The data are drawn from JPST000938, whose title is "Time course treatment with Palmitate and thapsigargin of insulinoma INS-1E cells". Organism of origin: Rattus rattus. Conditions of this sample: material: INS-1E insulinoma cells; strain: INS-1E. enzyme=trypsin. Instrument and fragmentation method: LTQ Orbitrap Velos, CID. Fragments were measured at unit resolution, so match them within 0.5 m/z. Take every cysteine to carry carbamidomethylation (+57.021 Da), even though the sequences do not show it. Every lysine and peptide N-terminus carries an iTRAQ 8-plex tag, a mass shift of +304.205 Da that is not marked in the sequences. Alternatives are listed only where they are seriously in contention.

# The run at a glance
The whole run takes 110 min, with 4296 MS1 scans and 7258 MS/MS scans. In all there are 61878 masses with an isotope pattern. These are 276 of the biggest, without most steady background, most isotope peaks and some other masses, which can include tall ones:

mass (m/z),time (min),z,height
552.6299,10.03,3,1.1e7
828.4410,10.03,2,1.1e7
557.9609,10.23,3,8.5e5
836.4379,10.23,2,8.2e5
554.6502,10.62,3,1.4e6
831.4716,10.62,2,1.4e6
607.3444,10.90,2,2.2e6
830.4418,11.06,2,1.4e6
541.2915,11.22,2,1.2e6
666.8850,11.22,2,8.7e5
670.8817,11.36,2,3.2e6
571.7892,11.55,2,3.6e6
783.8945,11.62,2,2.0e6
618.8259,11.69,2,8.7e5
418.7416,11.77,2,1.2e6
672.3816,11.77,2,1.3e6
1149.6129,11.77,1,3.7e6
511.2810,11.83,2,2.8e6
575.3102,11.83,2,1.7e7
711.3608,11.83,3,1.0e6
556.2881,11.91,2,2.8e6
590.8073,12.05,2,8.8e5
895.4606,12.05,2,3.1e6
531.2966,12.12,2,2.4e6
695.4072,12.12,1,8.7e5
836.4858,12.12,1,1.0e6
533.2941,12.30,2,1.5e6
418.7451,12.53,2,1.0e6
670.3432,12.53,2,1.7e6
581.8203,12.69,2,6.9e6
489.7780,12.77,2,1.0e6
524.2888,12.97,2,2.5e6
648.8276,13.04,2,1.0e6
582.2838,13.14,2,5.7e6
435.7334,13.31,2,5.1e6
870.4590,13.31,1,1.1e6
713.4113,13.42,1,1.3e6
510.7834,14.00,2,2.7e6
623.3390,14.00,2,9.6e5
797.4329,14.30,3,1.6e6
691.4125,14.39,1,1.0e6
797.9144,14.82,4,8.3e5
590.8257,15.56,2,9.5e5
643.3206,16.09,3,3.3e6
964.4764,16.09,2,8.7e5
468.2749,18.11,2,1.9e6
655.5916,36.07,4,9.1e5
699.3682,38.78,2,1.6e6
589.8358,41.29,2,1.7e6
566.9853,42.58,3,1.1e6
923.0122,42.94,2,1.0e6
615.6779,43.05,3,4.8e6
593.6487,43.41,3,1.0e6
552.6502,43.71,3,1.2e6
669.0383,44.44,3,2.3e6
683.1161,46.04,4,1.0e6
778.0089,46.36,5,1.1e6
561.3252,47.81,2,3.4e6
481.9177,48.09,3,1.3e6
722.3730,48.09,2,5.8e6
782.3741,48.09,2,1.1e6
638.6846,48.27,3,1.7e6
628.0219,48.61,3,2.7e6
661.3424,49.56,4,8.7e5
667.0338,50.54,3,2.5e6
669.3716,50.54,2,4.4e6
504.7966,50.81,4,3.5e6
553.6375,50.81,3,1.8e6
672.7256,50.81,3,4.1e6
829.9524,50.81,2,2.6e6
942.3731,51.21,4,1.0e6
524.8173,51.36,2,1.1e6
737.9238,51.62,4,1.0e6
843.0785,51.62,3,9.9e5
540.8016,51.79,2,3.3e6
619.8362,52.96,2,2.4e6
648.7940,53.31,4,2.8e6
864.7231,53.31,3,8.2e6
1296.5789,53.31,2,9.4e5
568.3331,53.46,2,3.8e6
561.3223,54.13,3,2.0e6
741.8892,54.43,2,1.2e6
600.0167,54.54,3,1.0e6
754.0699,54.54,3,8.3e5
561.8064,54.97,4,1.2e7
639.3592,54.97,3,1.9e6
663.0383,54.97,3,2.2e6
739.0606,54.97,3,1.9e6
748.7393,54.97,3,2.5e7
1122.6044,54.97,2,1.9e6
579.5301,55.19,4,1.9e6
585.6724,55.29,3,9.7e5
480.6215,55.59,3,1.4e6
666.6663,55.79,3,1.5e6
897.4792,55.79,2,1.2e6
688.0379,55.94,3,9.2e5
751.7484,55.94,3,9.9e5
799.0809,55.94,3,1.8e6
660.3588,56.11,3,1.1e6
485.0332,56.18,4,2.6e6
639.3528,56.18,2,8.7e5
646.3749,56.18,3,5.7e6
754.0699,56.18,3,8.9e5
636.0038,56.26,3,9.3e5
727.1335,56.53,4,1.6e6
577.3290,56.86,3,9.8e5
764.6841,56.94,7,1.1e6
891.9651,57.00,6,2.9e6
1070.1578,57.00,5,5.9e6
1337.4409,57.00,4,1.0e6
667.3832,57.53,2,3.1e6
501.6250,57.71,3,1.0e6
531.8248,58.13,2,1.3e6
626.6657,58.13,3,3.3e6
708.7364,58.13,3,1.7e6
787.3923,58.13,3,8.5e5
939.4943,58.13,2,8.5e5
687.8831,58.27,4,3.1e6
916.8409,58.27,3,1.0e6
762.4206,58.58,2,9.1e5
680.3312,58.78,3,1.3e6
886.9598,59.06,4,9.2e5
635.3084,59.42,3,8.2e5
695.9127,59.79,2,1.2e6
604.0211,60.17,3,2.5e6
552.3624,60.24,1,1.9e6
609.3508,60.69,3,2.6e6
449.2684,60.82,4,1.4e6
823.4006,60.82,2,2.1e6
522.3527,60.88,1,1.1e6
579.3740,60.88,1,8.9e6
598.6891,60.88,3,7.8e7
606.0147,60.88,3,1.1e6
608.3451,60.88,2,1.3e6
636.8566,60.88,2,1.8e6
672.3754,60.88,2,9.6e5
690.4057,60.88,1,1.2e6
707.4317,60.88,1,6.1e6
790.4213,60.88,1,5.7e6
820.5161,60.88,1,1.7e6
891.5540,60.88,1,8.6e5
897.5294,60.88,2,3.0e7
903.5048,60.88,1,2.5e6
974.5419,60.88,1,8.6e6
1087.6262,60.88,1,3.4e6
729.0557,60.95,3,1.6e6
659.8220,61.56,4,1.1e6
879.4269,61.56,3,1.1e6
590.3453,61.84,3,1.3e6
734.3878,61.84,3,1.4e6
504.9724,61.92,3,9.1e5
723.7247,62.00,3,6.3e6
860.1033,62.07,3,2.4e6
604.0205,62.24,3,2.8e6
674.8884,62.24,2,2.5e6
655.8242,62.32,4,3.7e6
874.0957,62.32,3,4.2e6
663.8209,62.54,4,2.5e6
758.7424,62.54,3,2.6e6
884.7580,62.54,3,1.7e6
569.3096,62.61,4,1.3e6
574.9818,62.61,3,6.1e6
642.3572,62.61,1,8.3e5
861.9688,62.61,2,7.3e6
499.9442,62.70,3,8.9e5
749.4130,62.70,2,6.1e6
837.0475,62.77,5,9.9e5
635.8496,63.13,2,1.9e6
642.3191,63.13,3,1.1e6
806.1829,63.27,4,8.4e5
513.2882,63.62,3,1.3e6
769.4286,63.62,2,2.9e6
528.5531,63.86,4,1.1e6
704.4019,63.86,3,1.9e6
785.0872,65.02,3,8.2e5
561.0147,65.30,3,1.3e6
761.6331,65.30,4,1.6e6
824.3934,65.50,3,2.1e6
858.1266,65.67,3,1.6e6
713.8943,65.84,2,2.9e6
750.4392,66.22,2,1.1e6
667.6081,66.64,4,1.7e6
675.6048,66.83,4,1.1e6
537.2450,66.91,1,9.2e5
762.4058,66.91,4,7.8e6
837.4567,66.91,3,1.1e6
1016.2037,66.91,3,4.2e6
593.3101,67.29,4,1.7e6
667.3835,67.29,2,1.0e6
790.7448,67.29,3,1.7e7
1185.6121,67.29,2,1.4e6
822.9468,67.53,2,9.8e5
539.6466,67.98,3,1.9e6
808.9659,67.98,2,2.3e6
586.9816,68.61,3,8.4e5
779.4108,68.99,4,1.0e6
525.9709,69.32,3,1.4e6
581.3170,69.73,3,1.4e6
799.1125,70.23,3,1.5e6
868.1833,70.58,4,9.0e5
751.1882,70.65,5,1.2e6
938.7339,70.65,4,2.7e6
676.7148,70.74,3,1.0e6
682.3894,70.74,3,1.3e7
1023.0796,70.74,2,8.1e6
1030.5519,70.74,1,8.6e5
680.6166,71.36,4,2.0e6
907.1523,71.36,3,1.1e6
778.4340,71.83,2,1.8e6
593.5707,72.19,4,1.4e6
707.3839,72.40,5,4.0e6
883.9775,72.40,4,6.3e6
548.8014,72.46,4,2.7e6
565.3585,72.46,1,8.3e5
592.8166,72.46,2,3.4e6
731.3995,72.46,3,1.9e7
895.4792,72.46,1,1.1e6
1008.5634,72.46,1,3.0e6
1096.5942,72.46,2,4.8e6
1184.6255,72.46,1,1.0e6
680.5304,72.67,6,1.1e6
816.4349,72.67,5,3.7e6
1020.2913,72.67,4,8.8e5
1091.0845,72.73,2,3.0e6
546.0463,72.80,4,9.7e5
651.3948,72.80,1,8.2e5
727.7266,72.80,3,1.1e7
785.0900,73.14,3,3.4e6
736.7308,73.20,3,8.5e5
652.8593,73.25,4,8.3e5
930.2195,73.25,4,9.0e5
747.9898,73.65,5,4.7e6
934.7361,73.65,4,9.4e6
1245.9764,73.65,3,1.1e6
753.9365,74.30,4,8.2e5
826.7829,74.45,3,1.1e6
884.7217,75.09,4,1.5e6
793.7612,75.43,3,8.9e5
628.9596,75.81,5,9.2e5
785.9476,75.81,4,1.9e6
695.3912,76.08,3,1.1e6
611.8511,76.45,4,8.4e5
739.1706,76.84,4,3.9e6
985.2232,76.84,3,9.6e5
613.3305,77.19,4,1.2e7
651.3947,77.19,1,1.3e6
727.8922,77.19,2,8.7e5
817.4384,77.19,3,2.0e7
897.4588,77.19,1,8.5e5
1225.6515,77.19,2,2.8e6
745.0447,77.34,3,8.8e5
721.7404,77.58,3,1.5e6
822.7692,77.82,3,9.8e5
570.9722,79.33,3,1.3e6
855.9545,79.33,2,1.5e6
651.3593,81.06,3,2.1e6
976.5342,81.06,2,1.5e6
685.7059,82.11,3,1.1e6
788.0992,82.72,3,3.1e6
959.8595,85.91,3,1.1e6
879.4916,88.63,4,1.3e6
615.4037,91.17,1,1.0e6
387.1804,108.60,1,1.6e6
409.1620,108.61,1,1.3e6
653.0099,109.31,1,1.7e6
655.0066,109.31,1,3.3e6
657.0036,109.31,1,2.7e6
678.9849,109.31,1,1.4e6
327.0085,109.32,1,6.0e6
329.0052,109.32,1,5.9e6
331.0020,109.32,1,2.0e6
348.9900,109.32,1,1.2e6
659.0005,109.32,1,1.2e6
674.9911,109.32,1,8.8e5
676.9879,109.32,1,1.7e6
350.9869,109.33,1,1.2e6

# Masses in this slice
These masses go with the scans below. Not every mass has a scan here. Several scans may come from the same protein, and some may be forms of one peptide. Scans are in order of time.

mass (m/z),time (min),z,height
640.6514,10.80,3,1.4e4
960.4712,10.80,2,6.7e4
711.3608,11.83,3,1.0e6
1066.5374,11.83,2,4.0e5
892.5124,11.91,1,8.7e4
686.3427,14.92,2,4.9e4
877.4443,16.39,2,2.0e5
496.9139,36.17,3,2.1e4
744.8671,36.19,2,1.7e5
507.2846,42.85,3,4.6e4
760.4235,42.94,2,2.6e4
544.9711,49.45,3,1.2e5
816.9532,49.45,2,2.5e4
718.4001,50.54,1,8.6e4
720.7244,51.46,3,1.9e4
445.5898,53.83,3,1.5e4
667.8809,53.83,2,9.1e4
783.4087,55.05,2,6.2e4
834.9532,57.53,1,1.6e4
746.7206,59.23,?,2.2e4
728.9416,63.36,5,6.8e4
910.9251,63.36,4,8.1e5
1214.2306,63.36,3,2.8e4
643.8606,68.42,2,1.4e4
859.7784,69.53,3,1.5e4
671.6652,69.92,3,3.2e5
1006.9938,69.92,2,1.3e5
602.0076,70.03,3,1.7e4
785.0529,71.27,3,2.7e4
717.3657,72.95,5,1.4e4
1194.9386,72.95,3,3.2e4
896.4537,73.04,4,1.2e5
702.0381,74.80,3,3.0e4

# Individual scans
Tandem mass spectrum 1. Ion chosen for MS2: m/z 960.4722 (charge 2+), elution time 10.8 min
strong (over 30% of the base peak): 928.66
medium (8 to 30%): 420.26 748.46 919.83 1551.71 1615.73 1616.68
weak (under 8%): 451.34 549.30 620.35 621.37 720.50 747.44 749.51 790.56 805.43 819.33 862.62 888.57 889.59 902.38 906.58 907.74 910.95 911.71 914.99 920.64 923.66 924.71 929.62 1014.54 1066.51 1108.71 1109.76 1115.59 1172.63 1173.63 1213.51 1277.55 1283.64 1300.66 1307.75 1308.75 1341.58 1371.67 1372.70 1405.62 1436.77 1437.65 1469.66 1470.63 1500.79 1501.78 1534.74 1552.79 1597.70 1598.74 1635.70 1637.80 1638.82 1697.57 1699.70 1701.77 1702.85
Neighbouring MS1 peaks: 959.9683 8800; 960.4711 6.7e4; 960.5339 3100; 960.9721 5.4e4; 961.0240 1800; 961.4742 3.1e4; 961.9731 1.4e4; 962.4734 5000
Hits:
* DEAQGTCM[+15.9949]QQK (secure)
Source protein: Leucine rich repeat containing 45 (Lrrc45, A0A0G2K878, Rattus norvegicus)
Fragment matches: 420.26 -> b1, 451.34 -> y1, 549.30 -> b2, 620.35 -> b3, 621.37 -> b3 M+1, 748.46 -> b4, 749.51 -> b4 M+1, 805.43 -> b5, 888.57 -> b6-H2O, 889.59 -> b6-H2O M+1, 906.58 -> b6, 907.74 -> b6 M+1, 1066.51 -> b7, 1172.63 -> y7, 1173.63 -> y7 M+1, 1213.51 -> b8, 1341.58 -> b9, 1371.67 -> y9, 1372.70 -> y9 M+1, 1469.66 -> b10, 1470.63 -> b10 M+1, 1500.79 -> y10, 1501.78 -> y10 M+1

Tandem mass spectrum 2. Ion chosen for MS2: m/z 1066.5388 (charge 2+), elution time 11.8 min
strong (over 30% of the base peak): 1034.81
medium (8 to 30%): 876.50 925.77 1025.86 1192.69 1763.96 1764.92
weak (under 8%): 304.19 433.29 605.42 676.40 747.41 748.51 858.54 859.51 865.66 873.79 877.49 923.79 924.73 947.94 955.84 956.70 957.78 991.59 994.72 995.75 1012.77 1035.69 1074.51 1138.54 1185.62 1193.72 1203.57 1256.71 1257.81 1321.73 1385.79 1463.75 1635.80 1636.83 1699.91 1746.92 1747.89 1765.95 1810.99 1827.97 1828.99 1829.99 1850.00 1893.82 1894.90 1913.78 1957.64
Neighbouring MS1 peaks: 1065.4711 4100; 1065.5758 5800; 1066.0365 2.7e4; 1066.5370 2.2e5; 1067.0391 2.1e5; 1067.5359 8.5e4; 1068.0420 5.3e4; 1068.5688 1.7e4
Hits:
* QKEM[+15.9949]DEAATAEER (secure)
Source protein: Eukaryotic translation initiation factor 4 gamma 1 (Eif4g1, D3ZU13, Rattus norvegicus)
Fragment matches: 304.19 -> y2, 747.41 -> y7, 748.51 -> y7 M+1, 858.54 -> y8-H2O, 865.66 -> b2, 876.50 -> y8, 877.49 -> y8 M+1, 994.72 -> b3, 995.75 -> b3 M+1, 1256.71 -> b5, 1257.81 -> b5 M+1, 1385.79 -> b6, 1810.99 -> b11-H2O, 1828.99 -> b11, 1829.99 -> b11 M+1

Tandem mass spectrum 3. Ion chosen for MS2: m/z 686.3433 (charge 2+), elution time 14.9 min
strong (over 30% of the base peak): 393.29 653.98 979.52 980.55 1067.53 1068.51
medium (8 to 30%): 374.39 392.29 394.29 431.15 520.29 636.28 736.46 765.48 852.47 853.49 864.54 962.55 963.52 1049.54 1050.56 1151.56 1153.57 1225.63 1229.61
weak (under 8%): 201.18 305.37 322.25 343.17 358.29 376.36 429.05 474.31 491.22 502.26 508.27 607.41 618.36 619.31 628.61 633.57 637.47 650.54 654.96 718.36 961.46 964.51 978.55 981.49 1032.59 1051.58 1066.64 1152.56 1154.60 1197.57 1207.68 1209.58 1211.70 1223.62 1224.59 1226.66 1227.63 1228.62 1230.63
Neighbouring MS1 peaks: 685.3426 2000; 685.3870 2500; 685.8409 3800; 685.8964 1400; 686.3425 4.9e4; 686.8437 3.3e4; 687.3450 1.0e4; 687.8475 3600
Hits:
* SQSEQDAFR (secure)
Source protein: Homer protein homolog 1 (Homer1, Q9Z214, Rattus norvegicus)
Fragment matches: 322.25 -> y2, 374.39 -> y6-H2O²⁺, 392.29 -> b1, 393.29 -> y3, 394.29 -> y3 M+1, 502.26 -> b2-H2O, 508.27 -> y4, 520.29 -> b2, 607.41 -> b3, 618.36 -> y5-H2O, 619.31 -> y5-NH3, 636.28 -> y5, 637.47 -> y5 M+1, 718.36 -> b4-H2O, 736.46 -> b4, 765.48 -> y6, 852.47 -> y7, 853.49 -> y7 M+1, 864.54 -> b5, 961.46 -> b6-H2O, 962.55 -> b6-NH3 or y8-H2O, 963.52 -> y8-NH3, 964.51 -> y8-NH3 M+1, 979.52 -> b6, 980.55 -> y8, 981.49 -> y8 M+1, 1032.59 -> b7-H2O, 1050.56 -> b7, 1051.58 -> b7 M+1, 1197.57 -> b8

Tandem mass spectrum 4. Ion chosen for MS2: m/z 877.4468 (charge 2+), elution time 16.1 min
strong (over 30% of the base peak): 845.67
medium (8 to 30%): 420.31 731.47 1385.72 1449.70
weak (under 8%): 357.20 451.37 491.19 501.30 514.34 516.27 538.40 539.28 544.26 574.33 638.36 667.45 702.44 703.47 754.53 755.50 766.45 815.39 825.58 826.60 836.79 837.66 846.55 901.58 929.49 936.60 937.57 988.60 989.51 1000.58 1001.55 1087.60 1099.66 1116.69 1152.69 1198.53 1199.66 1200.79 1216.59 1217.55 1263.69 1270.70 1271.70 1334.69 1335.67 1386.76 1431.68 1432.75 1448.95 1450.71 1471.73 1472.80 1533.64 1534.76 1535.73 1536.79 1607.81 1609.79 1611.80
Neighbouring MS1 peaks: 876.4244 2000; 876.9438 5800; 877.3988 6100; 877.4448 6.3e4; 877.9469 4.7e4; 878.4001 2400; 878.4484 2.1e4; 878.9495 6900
Hits:
* DAM[+15.9949]QYASESK (secure)
Source protein: Clathrin heavy chain 1 (Cltc, P11442, Rattus norvegicus)
Fragment matches: 420.31 -> b1, 451.37 -> y1, 491.19 -> b2, 538.40 -> y2, 539.28 -> y2 M+1, 667.45 -> y3, 754.53 -> y4, 755.50 -> y4 M+1, 766.45 -> b4, 825.58 -> y5, 826.60 -> y5 M+1, 929.49 -> b5, 988.60 -> y6, 989.51 -> y6 M+1, 1000.58 -> b6, 1001.55 -> b6 M+1, 1087.60 -> b7, 1199.66 -> b8-NH3, 1200.79 -> b8-NH3 M+1, 1216.59 -> b8, 1217.55 -> b8 M+1, 1334.69 -> y9, 1335.67 -> y9 M+1

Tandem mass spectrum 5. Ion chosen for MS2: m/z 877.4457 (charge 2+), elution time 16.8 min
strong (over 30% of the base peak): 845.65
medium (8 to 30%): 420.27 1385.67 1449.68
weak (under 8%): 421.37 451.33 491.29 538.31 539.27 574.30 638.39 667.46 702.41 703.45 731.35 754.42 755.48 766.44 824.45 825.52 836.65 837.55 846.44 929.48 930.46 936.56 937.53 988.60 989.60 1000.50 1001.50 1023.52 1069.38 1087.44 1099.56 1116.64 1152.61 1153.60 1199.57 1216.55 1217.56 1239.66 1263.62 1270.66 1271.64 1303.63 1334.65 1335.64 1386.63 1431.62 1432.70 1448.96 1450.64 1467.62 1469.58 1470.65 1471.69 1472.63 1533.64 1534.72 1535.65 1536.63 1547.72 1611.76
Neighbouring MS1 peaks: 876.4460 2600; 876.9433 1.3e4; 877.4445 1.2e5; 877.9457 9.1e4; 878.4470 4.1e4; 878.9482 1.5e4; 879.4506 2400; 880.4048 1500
The same precursor as scan 4. Shared peaks include that scan's b8, y1, y2, y3, y4, y5, y6 and y9.
Hits:
* DAM[+15.9949]QYASESK (secure)
Source protein: Clathrin heavy chain 1 (Cltc, P11442, Rattus norvegicus)
Fragment matches: 420.27 -> b1, 421.37 -> b1 M+1, 451.33 -> y1, 491.29 -> b2, 538.31 -> y2, 539.27 -> y2 M+1, 667.46 -> y3, 754.42 -> y4, 755.48 -> y4 M+1, 766.44 -> b4, 825.52 -> y5, 929.48 -> b5, 930.46 -> b5 M+1, 988.60 -> y6, 989.60 -> y6 M+1, 1000.50 -> b6, 1001.50 -> b6 M+1, 1199.57 -> b8-NH3, 1216.55 -> b8, 1217.56 -> b8 M+1, 1303.63 -> b9, 1334.65 -> y9, 1335.64 -> y9 M+1

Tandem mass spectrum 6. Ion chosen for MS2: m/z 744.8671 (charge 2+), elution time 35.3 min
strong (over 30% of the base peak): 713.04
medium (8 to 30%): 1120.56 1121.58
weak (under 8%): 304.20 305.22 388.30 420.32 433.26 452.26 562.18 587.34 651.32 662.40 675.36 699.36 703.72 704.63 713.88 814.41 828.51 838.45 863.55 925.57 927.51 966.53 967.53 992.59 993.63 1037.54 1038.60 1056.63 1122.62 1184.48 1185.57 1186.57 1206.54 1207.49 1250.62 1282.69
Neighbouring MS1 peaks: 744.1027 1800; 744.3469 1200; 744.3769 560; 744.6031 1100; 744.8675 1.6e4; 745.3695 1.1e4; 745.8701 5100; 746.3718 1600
Hits:
* M[+15.9949]AQYLEEER (probable)
Source protein: Coiled-coil domain containing 6 (Ccdc6, D4AEK9, Rattus norvegicus)
Fragment matches: 304.20 -> y2, 433.26 -> y3, 452.26 -> b1, 814.41 -> b4, 838.45 -> y6, 927.51 -> b5, 966.53 -> y7, 967.53 -> y7 M+1, 1037.54 -> y8, 1185.57 -> b7, 1186.57 -> b7 M+1

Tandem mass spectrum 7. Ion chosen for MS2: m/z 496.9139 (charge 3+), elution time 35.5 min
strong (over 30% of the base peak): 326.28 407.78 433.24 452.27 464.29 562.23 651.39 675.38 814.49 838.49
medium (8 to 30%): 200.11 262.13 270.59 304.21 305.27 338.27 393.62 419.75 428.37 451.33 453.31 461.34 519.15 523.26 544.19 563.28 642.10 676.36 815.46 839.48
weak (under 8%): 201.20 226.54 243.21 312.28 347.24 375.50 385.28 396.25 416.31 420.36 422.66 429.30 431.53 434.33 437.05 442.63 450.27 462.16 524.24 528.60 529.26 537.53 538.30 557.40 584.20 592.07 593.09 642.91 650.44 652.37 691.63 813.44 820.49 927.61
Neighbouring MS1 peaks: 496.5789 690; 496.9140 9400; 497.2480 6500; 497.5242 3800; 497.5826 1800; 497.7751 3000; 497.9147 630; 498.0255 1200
The same neutral mass as scan 6, in a different charge state and at about the same time. The peaks in common include that scan's b1, b4, b5, y2, y3 and y6.
Hits:
* M[+15.9949]AQYLEEER (secure)
Source protein: Coiled-coil domain containing 6 (Ccdc6, D4AEK9, Rattus norvegicus)
Fragment matches: 304.21 -> y2, 326.28 -> b3²⁺, 338.27 -> y5²⁺, 407.78 -> b4²⁺, 419.75 -> y6²⁺, 433.24 -> y3, 434.33 -> y3 M+1, 452.27 -> b1, 453.31 -> b1 M+1, 464.29 -> b5²⁺, 519.15 -> y8²⁺, 523.26 -> b2, 524.24 -> b2 M+1, 562.23 -> y4, 563.28 -> y4 M+1, 651.39 -> b3, 652.37 -> b3 M+1, 675.38 -> y5, 676.36 -> y5 M+1, 814.49 -> b4, 815.46 -> b4 M+1, 838.49 -> y6, 839.48 -> y6 M+1, 927.61 -> b5

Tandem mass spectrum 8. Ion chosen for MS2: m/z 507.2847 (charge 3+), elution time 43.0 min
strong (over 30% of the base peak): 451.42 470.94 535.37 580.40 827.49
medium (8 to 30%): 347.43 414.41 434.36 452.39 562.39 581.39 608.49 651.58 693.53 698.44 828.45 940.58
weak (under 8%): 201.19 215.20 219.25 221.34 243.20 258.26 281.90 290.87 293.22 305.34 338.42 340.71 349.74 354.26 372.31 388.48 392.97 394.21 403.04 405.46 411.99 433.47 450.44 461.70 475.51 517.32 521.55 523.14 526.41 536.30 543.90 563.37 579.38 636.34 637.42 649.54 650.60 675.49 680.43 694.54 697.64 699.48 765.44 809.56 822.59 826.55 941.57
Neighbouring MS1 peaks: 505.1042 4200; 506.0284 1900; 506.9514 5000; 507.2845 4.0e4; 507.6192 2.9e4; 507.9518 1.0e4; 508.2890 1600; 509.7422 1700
Hits:
* ETYELEK (secure)
Source protein: Mitochondrial assembly of ribosomal large subunit 1 (Malsu1, D3ZZ37, Rattus norvegicus)
Fragment matches: 347.43 -> y3²⁺, 411.99 -> y4²⁺, 414.41 -> b4²⁺, 434.36 -> b1, 451.42 -> y1, 452.39 -> y1 M+1, 470.94 -> b5²⁺, 517.32 -> b2-H2O, 535.37 -> b2 or b6²⁺, 543.90 -> y6²⁺, 562.39 -> y2-H2O, 563.37 -> y2-H2O M+1, 580.40 -> y2, 581.39 -> y2 M+1, 680.43 -> b3-H2O, 693.53 -> y3, 694.54 -> y3 M+1, 698.44 -> b3, 699.48 -> b3 M+1, 822.59 -> y4, 827.49 -> b4, 828.45 -> b4 M+1, 940.58 -> b5, 941.57 -> b5 M+1

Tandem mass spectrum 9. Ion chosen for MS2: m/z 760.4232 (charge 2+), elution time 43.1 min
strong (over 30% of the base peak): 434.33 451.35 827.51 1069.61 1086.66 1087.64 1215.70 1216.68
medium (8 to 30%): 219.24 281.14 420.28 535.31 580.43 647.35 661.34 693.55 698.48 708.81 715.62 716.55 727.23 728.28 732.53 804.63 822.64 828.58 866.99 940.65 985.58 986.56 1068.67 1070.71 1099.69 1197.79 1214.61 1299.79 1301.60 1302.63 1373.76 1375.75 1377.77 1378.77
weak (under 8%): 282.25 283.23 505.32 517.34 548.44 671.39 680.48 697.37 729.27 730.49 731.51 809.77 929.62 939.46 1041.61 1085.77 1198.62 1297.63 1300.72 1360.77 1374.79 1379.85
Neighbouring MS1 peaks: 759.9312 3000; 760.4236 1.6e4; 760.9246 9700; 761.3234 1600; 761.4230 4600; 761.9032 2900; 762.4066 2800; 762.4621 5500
The same neutral mass as scan 8, in a different charge state and at about the same time. The peaks in common include that scan's b1, b3, b4, b5, y1, y2, y3 and y4.
Hits:
* ETYELEK (secure)
Source protein: Mitochondrial assembly of ribosomal large subunit 1 (Malsu1, D3ZZ37, Rattus norvegicus)
Fragment matches: 434.33 -> b1, 451.35 -> y1, 517.34 -> b2-H2O, 535.31 -> b2, 580.43 -> y2, 680.48 -> b3-H2O, 693.55 -> y3, 698.48 -> b3, 804.63 -> y4-H2O, 822.64 -> y4, 827.51 -> b4, 828.58 -> b4 M+1, 940.65 -> b5, 985.58 -> y5, 1041.61 -> a6, 1068.67 -> y6-H2O, 1069.61 -> b6, 1070.71 -> b6 M+1, 1086.66 -> y6, 1087.64 -> y6 M+1

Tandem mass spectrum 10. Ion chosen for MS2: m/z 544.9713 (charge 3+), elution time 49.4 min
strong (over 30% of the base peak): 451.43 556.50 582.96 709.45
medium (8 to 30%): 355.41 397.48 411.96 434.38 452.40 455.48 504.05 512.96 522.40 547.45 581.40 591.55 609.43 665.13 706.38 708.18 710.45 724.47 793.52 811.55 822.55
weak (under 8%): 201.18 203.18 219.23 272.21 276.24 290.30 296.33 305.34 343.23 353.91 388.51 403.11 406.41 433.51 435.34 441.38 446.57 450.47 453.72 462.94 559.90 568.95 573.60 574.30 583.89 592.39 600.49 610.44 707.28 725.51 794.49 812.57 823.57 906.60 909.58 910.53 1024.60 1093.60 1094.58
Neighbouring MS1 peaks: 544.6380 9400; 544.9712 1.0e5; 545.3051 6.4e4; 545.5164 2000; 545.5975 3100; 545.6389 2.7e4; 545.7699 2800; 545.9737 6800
Hits:
* EFQLSDSAK (secure)
Source protein: Guanine nucleotide-binding protein subunit alpha-11 (Gna11, Q9JID2, Rattus norvegicus)
Fragment matches: 305.34 -> y3²⁺, 355.41 -> b3²⁺, 397.48 -> y5-H2O²⁺, 411.96 -> b4²⁺, 434.38 -> b1 or y1-NH3, 451.43 -> y1, 452.40 -> y1 M+1, 455.48 -> b5²⁺, 462.94 -> y6²⁺, 504.05 -> b6-H2O²⁺, 512.96 -> b6²⁺, 522.40 -> y2, 547.45 -> b7-H2O²⁺, 556.50 -> b7²⁺, 581.40 -> b2, 582.96 -> b8-H2O²⁺, 591.55 -> y8-H2O²⁺ or y3-H2O, 600.49 -> y8²⁺, 609.43 -> y3, 610.44 -> y3 M+1, 709.45 -> b3, 710.45 -> b3 M+1, 724.47 -> y4, 725.51 -> y4 M+1, 793.52 -> y5-H2O, 811.55 -> y5, 812.57 -> y5 M+1, 822.55 -> b4, 823.57 -> b4 M+1, 906.60 -> y6-H2O, 909.58 -> b5, 910.53 -> b5 M+1, 1024.60 -> b6, 1093.60 -> b7-H2O

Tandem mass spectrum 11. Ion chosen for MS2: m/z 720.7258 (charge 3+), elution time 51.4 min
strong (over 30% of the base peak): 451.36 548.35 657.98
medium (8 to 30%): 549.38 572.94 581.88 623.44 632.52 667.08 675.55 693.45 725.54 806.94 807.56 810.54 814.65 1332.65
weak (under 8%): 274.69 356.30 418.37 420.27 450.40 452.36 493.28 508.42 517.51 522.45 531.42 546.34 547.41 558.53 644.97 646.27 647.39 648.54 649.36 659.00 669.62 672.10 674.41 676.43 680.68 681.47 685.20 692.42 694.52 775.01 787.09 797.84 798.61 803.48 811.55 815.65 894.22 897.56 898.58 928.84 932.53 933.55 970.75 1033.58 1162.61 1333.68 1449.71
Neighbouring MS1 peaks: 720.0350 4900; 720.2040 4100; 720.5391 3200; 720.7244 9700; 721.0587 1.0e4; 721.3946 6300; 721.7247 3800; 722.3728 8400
Hits:
* LQQEETETSVYPK (secure)
Source protein: Death-inducer obliterator 1 (Dido1, A0A8I5ZXE0, Rattus norvegicus)
Fragment matches: 274.69 -> y2²⁺, 356.30 -> y3²⁺, 418.37 -> b1, 451.36 -> y1, 452.36 -> y1 M+1, 508.42 -> b6-H2O²⁺, 531.42 -> y2-NH3, 546.34 -> b2, 548.35 -> y2, 549.38 -> y2 M+1, 572.94 -> b7-H2O²⁺, 581.88 -> b7²⁺, 623.44 -> b8-H2O²⁺, 632.52 -> b8²⁺, 667.08 -> b9-H2O²⁺, 674.41 -> b3, 693.45 -> y3-H2O, 725.54 -> b10²⁺, 803.48 -> b4, 806.94 -> b11²⁺, 810.54 -> y4, 811.55 -> y4 M+1, 897.56 -> y5, 898.58 -> y5 M+1, 932.53 -> b5, 933.55 -> b5 M+1, 1033.58 -> b6, 1162.61 -> b7, 1332.65 -> b9-H2O, 1449.71 -> b10

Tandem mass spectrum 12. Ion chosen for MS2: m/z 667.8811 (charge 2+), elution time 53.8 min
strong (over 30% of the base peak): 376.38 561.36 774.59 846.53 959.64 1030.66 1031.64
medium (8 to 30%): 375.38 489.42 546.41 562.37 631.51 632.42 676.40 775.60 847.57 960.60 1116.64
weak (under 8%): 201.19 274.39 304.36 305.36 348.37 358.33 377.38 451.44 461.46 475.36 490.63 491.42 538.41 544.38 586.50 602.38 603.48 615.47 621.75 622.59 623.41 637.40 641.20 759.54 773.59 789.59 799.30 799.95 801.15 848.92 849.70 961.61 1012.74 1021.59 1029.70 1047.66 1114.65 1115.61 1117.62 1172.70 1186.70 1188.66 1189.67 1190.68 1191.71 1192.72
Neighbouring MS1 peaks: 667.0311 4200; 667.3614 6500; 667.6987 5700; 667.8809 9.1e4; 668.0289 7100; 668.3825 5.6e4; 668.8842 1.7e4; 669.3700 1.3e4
Hits:
* ALGLDGESIR (secure)
Source protein: Zinc finger CCCH-type containing 7B (Zc3h7b, A0ABK0L6W0, Rattus norvegicus)
Fragment matches: 348.37 -> a1, 358.33 -> y3-NH3, 375.38 -> y3, 376.38 -> b1, 377.38 -> b1 M+1, 461.46 -> a2, 489.42 -> b2, 544.38 -> y5-NH3, 546.41 -> b3, 561.36 -> y5, 562.37 -> y5 M+1, 631.51 -> a4, 676.40 -> y6, 774.59 -> b5, 775.60 -> b5 M+1, 789.59 -> y7, 846.53 -> y8, 847.57 -> y8 M+1, 959.64 -> y9, 1029.70 -> b8-H2O, 1047.66 -> b8

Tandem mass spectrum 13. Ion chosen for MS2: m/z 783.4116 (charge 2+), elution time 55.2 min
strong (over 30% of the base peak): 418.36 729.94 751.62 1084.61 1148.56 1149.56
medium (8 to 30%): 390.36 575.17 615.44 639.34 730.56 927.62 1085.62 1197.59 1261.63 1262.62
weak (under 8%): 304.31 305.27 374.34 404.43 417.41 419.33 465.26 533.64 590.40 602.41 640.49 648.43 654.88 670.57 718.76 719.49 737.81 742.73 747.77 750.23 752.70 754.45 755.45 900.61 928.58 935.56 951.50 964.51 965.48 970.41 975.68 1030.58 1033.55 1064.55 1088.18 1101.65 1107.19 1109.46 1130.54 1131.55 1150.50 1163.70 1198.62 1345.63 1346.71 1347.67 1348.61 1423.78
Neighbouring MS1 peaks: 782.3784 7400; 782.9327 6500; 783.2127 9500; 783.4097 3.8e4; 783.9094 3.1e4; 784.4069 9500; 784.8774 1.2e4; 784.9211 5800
Hits:
* LPSPLDM[+15.9949]TSER (outside chance)
Source protein: Elongation factor-like GTPase 1 (Efl1, A6JCK4, Rattus norvegicus), if the peptide is right
Fragment matches: 304.31 -> y2, 390.36 -> a1, 418.36 -> b1, 419.33 -> b1 M+1, 575.17 -> y10²⁺, 602.41 -> b3, 639.34 -> y5, 640.49 -> y5 M+1, 754.45 -> y6, 927.62 -> b6, 928.58 -> b6 M+1, 964.51 -> y8, 965.48 -> y8 M+1, 1033.55 -> y9-H2O, 1130.54 -> y10-H2O, 1148.56 -> y10, 1149.56 -> y10 M+1

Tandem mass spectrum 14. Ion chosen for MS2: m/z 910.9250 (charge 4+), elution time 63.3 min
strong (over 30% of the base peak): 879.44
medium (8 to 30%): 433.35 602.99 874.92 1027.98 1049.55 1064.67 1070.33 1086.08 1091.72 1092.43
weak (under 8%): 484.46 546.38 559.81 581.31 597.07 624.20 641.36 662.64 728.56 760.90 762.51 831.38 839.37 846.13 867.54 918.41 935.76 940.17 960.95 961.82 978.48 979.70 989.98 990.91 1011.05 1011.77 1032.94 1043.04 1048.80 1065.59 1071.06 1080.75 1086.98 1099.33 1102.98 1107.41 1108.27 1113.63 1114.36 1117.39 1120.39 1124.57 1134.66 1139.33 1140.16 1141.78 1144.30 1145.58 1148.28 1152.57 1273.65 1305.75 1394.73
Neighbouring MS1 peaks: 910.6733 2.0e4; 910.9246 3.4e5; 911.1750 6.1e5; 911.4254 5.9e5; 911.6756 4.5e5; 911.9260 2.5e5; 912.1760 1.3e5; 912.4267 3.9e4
Hits:
* QLSESESSLEM[+15.9949]DDERYFNEM[+15.9949]SAQGLRPR (probable)
Source protein: Coiled-coil domain containing 6 (Ccdc6, D4AEK9, Rattus norvegicus)
Fragment matches: 433.35 -> b1, 546.38 -> b2, 762.51 -> b4, 867.54 -> y8-NH3, 978.48 -> b6, 1070.33 -> y27³⁺, 1134.66 -> b8-H2O, 1152.57 -> b8, 1305.75 -> b19²⁺, 1394.73 -> b10

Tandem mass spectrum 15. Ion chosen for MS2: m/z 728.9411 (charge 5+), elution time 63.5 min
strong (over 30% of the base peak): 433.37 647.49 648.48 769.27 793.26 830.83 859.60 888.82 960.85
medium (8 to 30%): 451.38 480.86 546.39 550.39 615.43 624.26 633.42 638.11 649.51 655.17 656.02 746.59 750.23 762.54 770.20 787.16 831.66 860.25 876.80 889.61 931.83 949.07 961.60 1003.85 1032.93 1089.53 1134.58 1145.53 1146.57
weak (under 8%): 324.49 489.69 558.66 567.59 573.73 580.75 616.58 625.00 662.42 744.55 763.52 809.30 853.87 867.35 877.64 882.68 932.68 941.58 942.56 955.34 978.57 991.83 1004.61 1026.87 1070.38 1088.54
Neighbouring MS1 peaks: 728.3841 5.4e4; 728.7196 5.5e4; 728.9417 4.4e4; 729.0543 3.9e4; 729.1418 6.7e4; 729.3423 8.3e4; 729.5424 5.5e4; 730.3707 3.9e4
Same neutral mass as scan 14, at another charge and at about the same time. Recurring here: that scan's b1, b2, b4, b6 and y27³⁺.
Hits:
* QLSESESSLEM[+15.9949]DDERYFNEM[+15.9949]SAQGLRPR (probable)
Source protein: Coiled-coil domain containing 6 (Ccdc6, D4AEK9, Rattus norvegicus)
Fragment matches: 433.37 -> b1, 546.39 -> b2, 615.43 -> b3-H2O, 624.26 -> y15³⁺, 633.42 -> b3, 638.11 -> y11²⁺, 744.55 -> b4-H2O, 762.54 -> b4, 763.52 -> b4 M+1, 830.83 -> y20³⁺, 859.60 -> y21³⁺, 888.82 -> y22³⁺, 931.83 -> y23³⁺, 960.85 -> y24³⁺, 978.57 -> b6, 1003.85 -> y25³⁺, 1070.38 -> y27³⁺, 1134.58 -> b8-H2O

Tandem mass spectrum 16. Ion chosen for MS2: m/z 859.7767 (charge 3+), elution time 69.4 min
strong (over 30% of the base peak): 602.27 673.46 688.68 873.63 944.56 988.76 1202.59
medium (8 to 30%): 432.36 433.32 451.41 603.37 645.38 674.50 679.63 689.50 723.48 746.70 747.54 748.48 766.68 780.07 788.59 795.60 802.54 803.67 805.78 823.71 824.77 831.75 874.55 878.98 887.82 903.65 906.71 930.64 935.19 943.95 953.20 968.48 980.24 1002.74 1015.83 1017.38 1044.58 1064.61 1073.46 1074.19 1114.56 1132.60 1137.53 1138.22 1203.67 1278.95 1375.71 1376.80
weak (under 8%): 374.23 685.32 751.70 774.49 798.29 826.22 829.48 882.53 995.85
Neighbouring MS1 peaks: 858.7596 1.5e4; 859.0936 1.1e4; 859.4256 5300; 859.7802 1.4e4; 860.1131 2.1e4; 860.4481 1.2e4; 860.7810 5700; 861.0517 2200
Hits:
* QQQLAGNGTPFEESLAGLQER (secure)
Source protein: Signal transducer and activator of transcription (Stat6, A0ABK0M257, Rattus norvegicus)
Fragment matches: 432.36 -> y3, 602.27 -> y5, 603.37 -> y5 M+1, 673.46 -> y6, 674.50 -> y6 M+1, 688.68 -> y12²⁺, 774.49 -> a4, 788.59 -> b12²⁺, 802.54 -> b4, 803.67 -> b4 M+1, 824.77 -> y15²⁺, 873.63 -> b5 or y8, 930.64 -> b6, 953.20 -> b15²⁺, 988.76 -> b16²⁺, 1002.74 -> y9, 1017.38 -> b17²⁺, 1044.58 -> b7, 1073.46 -> y20²⁺ or b18²⁺, 1202.59 -> b20²⁺ or b9, 1375.71 -> y12, 1376.80 -> y12 M+1

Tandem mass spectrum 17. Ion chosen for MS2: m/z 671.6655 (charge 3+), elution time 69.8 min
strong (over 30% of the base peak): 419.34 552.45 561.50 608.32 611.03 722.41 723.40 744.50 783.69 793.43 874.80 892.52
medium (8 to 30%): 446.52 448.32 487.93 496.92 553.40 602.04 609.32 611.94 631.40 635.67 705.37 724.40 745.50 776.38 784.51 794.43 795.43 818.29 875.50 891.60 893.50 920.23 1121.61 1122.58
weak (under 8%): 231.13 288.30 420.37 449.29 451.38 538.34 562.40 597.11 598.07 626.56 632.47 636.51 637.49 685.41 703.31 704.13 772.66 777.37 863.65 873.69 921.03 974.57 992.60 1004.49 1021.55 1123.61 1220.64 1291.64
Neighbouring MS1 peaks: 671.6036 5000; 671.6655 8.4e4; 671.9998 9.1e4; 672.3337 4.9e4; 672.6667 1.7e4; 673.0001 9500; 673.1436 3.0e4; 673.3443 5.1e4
Hits:
* NPDIFTEVANCCIR (secure)
Source protein: E3 ubiquitin-protein ligase HUWE1 (Huwe1, P51593, Rattus norvegicus)
Fragment matches: 288.30 -> y2, 419.34 -> b1, 420.37 -> b1 M+1, 446.52 -> b5²⁺ or y7²⁺, 448.32 -> y3, 449.29 -> y3 M+1, 496.92 -> b6²⁺, 552.45 -> b7-H2O²⁺, 561.50 -> b7²⁺, 602.04 -> b8-H2O²⁺, 608.32 -> y4, 609.32 -> y4 M+1, 611.03 -> b8²⁺, 626.56 -> y10-H2O²⁺, 631.40 -> b3, 632.47 -> b3 M+1, 635.67 -> y10²⁺, 705.37 -> y5-NH3, 722.41 -> y5, 723.40 -> y5 M+1, 744.50 -> b4, 745.50 -> b4 M+1, 776.38 -> y6-NH3, 777.37 -> y6-NH3 M+1, 783.69 -> b11²⁺, 793.43 -> y6, 794.43 -> y6 M+1, 875.50 -> y7-NH3, 891.60 -> b5, 892.52 -> y7, 893.50 -> y7 M+1, 920.23 -> b13²⁺, 974.57 -> b6-H2O, 992.60 -> b6, 1004.49 -> y8-NH3, 1021.55 -> y8, 1121.61 -> b7, 1220.64 -> b8, 1291.64 -> b9

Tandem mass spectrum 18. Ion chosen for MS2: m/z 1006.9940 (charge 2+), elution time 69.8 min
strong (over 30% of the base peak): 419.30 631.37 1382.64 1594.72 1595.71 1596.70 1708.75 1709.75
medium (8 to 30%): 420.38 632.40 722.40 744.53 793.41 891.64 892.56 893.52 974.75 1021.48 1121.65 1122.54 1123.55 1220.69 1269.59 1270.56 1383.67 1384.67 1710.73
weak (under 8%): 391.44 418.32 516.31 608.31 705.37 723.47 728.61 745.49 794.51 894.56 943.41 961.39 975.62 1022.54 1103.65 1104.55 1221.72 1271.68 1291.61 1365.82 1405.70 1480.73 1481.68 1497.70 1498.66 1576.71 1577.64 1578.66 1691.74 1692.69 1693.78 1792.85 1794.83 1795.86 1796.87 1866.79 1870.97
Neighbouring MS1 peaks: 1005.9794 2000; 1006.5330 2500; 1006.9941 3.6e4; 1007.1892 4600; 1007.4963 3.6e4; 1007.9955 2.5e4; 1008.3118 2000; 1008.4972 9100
The same neutral mass as scan 17, in a different charge state and at about the same time. Shared peaks include scan 17's b7, b8, b9, y4, y5, y6, y7 and y8.
Hits:
* NPDIFTEVANCCIR (secure)
Source protein: E3 ubiquitin-protein ligase HUWE1 (Huwe1, P51593, Rattus norvegicus)
Fragment matches: 391.44 -> a1, 419.30 -> b1, 420.38 -> b1 M+1, 516.31 -> b2, 608.31 -> y4, 631.37 -> b3, 632.40 -> b3 M+1, 705.37 -> y5-NH3, 722.40 -> y5, 723.47 -> y5 M+1, 744.53 -> b4, 745.49 -> b4 M+1, 793.41 -> y6, 794.51 -> y6 M+1, 891.64 -> b5, 892.56 -> y7, 893.52 -> y7 M+1, 1021.48 -> y8, 1022.54 -> y8 M+1, 1103.65 -> b7-H2O, 1121.65 -> b7, 1122.54 -> y9, 1123.55 -> y9 M+1, 1220.69 -> b8, 1221.72 -> b8 M+1, 1269.59 -> y10, 1270.56 -> y10 M+1, 1291.61 -> b9, 1382.64 -> y11, 1383.67 -> y11 M+1, 1405.70 -> b10, 1480.73 -> y12-NH3, 1481.68 -> y12-NH3 M+1, 1497.70 -> y12, 1498.66 -> y12 M+1, 1576.71 -> y13-H2O, 1577.64 -> y13-H2O M+1, 1594.72 -> y13, 1595.71 -> y13 M+1, 1708.75 -> b12-NH3, 1709.75 -> b12-NH3 M+1

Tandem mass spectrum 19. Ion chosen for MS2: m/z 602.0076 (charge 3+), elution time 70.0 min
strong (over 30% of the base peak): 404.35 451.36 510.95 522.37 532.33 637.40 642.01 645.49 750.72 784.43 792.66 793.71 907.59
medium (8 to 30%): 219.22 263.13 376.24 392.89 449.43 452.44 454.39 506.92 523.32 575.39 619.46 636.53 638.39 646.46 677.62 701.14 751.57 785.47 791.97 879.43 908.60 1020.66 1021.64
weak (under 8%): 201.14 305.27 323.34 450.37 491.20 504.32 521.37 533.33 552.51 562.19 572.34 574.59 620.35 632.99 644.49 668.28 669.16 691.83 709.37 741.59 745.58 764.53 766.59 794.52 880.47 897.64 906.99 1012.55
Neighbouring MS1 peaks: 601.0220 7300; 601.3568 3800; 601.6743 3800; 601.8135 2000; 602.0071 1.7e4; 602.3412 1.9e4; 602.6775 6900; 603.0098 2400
Hits:
* VQIFDLM[+15.9949]DAK (secure)
Source protein: Serine/threonine-protein kinase Nek7 (Nek7, D3ZBE5, Rattus norvegicus)
Fragment matches: 376.24 -> a1, 392.89 -> y4²⁺, 404.35 -> b1, 449.43 -> y5²⁺, 451.36 -> y1, 452.44 -> y1 M+1, 454.39 -> b5²⁺, 506.92 -> y6²⁺, 510.95 -> b6²⁺, 522.37 -> y2, 523.32 -> y2 M+1, 532.33 -> b2, 533.33 -> b2 M+1, 575.39 -> b7-H2O²⁺, 619.46 -> y3-H2O, 632.99 -> b8-H2O²⁺, 637.40 -> y3, 638.39 -> y3 M+1, 642.01 -> b8²⁺, 645.49 -> b3, 646.46 -> b3 M+1, 677.62 -> b9²⁺, 701.14 -> y9²⁺, 764.53 -> a4, 784.43 -> y4, 785.47 -> y4 M+1, 792.66 -> b4, 897.64 -> y5, 907.59 -> b5, 908.60 -> b5 M+1, 1012.55 -> y6, 1020.66 -> b6, 1021.64 -> b6 M+1

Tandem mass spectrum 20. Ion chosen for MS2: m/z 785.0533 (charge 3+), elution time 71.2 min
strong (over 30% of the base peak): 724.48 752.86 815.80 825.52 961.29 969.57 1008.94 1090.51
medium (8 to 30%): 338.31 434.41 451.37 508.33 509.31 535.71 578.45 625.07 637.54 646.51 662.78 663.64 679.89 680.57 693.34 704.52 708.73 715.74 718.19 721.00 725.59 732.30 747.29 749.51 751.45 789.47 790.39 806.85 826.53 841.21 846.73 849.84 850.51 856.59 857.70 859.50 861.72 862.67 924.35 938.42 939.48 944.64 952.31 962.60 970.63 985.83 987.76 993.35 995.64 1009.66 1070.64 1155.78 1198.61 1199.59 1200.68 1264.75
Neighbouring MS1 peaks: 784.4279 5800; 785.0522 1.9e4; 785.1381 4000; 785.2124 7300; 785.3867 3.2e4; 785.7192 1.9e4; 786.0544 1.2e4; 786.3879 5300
Hits:
* CIDYITQCGLTSEGIYR (secure)
Source protein: Arf-GAP with Rho-GAP domain, ANK repeat and PH domain-containing protein 1 (Arap1, A0A8I6AQA1, Rattus norvegicus)
Fragment matches: 338.31 -> y2, 451.37 -> y3, 508.33 -> y4, 578.45 -> b2 or y10²⁺, 637.54 -> y5, 679.89 -> b8²⁺, 708.73 -> b9²⁺, 724.48 -> y6, 725.59 -> y6 M+1, 749.51 -> y13²⁺, 815.80 -> b11²⁺, 825.52 -> y7, 826.53 -> y7 M+1, 856.59 -> b4, 857.70 -> b4 M+1, 952.31 -> b14²⁺, 969.57 -> b5, 970.63 -> b5 M+1, 995.64 -> y9, 1008.94 -> b15²⁺, 1070.64 -> b6, 1090.51 -> b16²⁺, 1155.78 -> y10, 1198.61 -> b7

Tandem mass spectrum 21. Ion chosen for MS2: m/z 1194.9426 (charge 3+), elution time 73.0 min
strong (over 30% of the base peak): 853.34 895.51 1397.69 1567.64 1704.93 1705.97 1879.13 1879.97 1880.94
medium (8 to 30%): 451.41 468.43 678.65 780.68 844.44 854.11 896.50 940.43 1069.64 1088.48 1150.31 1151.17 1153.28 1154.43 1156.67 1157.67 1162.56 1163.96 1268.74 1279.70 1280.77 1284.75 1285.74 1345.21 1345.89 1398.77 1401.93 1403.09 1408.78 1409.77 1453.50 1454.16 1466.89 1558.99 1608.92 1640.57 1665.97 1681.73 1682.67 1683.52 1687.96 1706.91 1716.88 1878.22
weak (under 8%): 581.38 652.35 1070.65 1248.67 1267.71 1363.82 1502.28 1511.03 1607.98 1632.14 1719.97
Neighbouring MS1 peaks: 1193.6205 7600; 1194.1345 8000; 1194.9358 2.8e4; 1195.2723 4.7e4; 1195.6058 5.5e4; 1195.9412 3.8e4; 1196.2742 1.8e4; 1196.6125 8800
Hits:
* YLAGADPSTVEM[+15.9949]CYPPIIQSGGNYNLK (secure)
Source protein: FACT complex subunit (Supt16h, D4A4J0, Rattus norvegicus)
Fragment matches: 451.41 -> y1, 468.43 -> b1, 581.38 -> b2, 652.35 -> b3, 853.34 -> y13²⁺, 895.51 -> b6, 896.50 -> b6 M+1, 940.43 -> b14²⁺, 1069.64 -> y7, 1070.65 -> y7 M+1, 1088.48 -> y16²⁺, 1150.31 -> b18²⁺, 1156.67 -> y8, 1157.67 -> y8 M+1, 1162.56 -> b9-H2O, 1248.67 -> b20-H2O²⁺, 1267.71 -> y9-NH3, 1279.70 -> b10, 1280.77 -> b10 M+1, 1284.75 -> y9, 1285.74 -> y9 M+1, 1397.69 -> y10, 1398.77 -> y10 M+1, 1408.78 -> b11, 1409.77 -> b11 M+1, 1453.50 -> b24²⁺, 1511.03 -> y11, 1607.98 -> y12, 1687.96 -> y13-NH3, 1704.93 -> y13, 1705.97 -> y13 M+1

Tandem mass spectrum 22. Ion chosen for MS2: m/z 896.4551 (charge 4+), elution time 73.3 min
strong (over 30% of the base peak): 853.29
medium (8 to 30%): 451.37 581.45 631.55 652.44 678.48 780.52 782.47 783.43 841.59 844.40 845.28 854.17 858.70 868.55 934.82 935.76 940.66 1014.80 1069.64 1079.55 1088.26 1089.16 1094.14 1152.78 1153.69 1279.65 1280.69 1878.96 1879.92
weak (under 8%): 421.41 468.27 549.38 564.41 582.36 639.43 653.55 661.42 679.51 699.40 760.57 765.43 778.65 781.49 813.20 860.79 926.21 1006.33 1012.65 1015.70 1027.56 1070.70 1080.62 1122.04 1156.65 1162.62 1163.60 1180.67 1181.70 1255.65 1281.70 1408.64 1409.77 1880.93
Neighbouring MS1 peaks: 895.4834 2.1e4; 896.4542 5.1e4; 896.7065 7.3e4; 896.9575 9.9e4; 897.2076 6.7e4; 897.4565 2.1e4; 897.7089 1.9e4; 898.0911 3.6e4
The same neutral mass as scan 21, at another charge and at about the same time. The peaks in common include scan 21's b3, b10, b11, y1, y7, y8, y13²⁺ and y16²⁺.
Hits:
* YLAGADPSTVEM[+15.9949]CYPPIIQSGGNYNLK (secure)
Source protein: FACT complex subunit (Supt16h, D4A4J0, Rattus norvegicus)
Fragment matches: 421.41 -> y4²⁺, 451.37 -> y1, 468.27 -> b1, 564.41 -> y2, 581.45 -> b2, 652.44 -> b3, 653.55 -> b3 M+1, 661.42 -> y3-NH3, 678.48 -> y3, 679.51 -> y3 M+1, 699.40 -> y10²⁺, 780.52 -> b5, 781.49 -> b5 M+1, 841.59 -> y4, 853.29 -> y13²⁺, 858.70 -> b13²⁺, 934.82 -> y14²⁺, 1012.65 -> y6, 1014.80 -> y15²⁺, 1069.64 -> y7, 1070.70 -> y7 M+1, 1088.26 -> y16²⁺, 1152.78 -> y17²⁺, 1156.65 -> y8, 1162.62 -> b9-H2O, 1163.60 -> b9-H2O M+1, 1180.67 -> b9, 1181.70 -> b9 M+1, 1279.65 -> b10, 1280.69 -> b10 M+1, 1408.64 -> b11, 1409.77 -> b11 M+1, 1878.96 -> b14, 1879.92 -> b14 M+1

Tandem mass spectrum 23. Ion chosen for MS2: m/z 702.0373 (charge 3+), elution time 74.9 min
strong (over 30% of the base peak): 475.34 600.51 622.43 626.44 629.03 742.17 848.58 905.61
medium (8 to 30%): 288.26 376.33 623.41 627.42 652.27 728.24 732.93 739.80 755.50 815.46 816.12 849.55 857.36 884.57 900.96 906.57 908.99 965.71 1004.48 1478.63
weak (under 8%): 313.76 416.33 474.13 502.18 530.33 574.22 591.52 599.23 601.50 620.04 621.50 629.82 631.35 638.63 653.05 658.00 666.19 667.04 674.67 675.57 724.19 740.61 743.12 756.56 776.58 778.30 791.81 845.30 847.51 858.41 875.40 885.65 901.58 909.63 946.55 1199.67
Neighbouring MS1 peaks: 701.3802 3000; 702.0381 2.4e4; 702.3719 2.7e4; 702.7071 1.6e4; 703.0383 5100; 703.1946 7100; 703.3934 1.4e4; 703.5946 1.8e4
Hits:
* AVFPEGPW[+31.9898]EEPLQLR (probable)
Source protein: Arf-GAP with Rho-GAP domain, ANK repeat and PH domain-containing protein 1 (Arap1, A0A8I6AQA1, Rattus norvegicus)
Fragment matches: 288.26 -> y2, 313.76 -> y5²⁺, 376.33 -> b1, 416.33 -> y3, 475.34 -> b2, 591.52 -> y9-H2O²⁺, 600.51 -> y9²⁺, 620.04 -> y10-H2O²⁺, 622.43 -> b3, 623.41 -> b3 M+1, 626.44 -> y5, 627.42 -> y5 M+1, 629.03 -> y10²⁺, 675.57 -> b9²⁺, 732.93 -> y12-H2O²⁺, 739.80 -> b10²⁺, 742.17 -> y12²⁺, 755.50 -> y6, 756.56 -> y6 M+1, 815.46 -> y13²⁺, 848.58 -> b5, 849.55 -> b5 M+1, 884.57 -> y7, 885.65 -> y7 M+1, 905.61 -> b6, 906.57 -> b6 M+1, 908.99 -> b13²⁺, 965.71 -> b14²⁺, 1199.67 -> y9, 1478.63 -> b10

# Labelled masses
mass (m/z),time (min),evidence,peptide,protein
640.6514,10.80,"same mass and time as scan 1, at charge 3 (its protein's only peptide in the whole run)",DEAQGTCM[+15.9949]QQK,Lrrc45 (rests on one peptide)
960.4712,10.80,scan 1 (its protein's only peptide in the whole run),DEAQGTCM[+15.9949]QQK,Lrrc45 (rests on one peptide)
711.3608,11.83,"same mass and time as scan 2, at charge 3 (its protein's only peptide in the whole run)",QKEM[+15.9949]DEAATAEER,Eif4g1 (rests on one peptide)
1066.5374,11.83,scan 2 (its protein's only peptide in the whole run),QKEM[+15.9949]DEAATAEER,Eif4g1 (rests on one peptide)
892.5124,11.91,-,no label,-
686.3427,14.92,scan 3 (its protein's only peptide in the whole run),SQSEQDAFR,Homer1 (rests on one peptide)
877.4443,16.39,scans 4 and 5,DAM[+15.9949]QYASESK,Cltc
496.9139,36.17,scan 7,M[+15.9949]AQYLEEER,Ccdc6
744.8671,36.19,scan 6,M[+15.9949]AQYLEEER,Ccdc6
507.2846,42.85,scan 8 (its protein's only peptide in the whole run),ETYELEK,Malsu1 (rests on one peptide)
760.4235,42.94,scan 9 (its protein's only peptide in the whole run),ETYELEK,Malsu1 (rests on one peptide)
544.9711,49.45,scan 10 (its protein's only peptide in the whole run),EFQLSDSAK,Gna11 (rests on one peptide)
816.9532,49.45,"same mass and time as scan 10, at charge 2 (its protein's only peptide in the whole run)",EFQLSDSAK,Gna11 (rests on one peptide)
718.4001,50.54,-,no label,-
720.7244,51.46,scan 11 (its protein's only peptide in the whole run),LQQEETETSVYPK,Dido1 (rests on one peptide)
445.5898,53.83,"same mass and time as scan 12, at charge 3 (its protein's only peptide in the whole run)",ALGLDGESIR,Zc3h7b (rests on one peptide)
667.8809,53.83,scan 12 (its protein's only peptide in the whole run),ALGLDGESIR,Zc3h7b (rests on one peptide)
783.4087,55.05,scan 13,LPSPLDM[+15.9949]TSER (only a guess),"Efl1, if the peptide is right"
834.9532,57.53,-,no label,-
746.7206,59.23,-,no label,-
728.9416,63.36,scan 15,QLSESESSLEM[+15.9949]DDERYFNEM[+15.9949]SAQGLRPR,Ccdc6
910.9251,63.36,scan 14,QLSESESSLEM[+15.9949]DDERYFNEM[+15.9949]SAQGLRPR,Ccdc6
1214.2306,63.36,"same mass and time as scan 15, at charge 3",QLSESESSLEM[+15.9949]DDERYFNEM[+15.9949]SAQGLRPR,Ccdc6
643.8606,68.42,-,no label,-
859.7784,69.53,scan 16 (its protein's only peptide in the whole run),QQQLAGNGTPFEESLAGLQER,Stat6 (rests on one peptide)
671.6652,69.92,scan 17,NPDIFTEVANCCIR,Huwe1
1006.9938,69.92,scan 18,NPDIFTEVANCCIR,Huwe1
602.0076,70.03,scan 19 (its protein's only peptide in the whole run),VQIFDLM[+15.9949]DAK,Nek7 (rests on one peptide)
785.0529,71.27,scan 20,CIDYITQCGLTSEGIYR,Arap1
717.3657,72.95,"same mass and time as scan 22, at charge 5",YLAGADPSTVEM[+15.9949]CYPPIIQSGGNYNLK,Supt16h
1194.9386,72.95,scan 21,YLAGADPSTVEM[+15.9949]CYPPIIQSGGNYNLK,Supt16h
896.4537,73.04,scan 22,YLAGADPSTVEM[+15.9949]CYPPIIQSGGNYNLK,Supt16h
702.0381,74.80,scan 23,AVFPEGPW[+31.9898]EEPLQLR,Arap1

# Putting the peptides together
- Scans 6, 7, 14 and 15: 2 peptides of Coiled-coil domain containing 6 (Ccdc6, D4AEK9, Rattus norvegicus). These scans cover residues 280-288 and 314-341 of its 470 residues.
- Scans 20 and 23: 2 peptides of Arf-GAP with Rho-GAP domain, ANK repeat and PH domain-containing protein 1 (Arap1, A0A8I6AQA1, Rattus norvegicus). These scans cover residues 897-911 and 981-997 of its 1454 residues.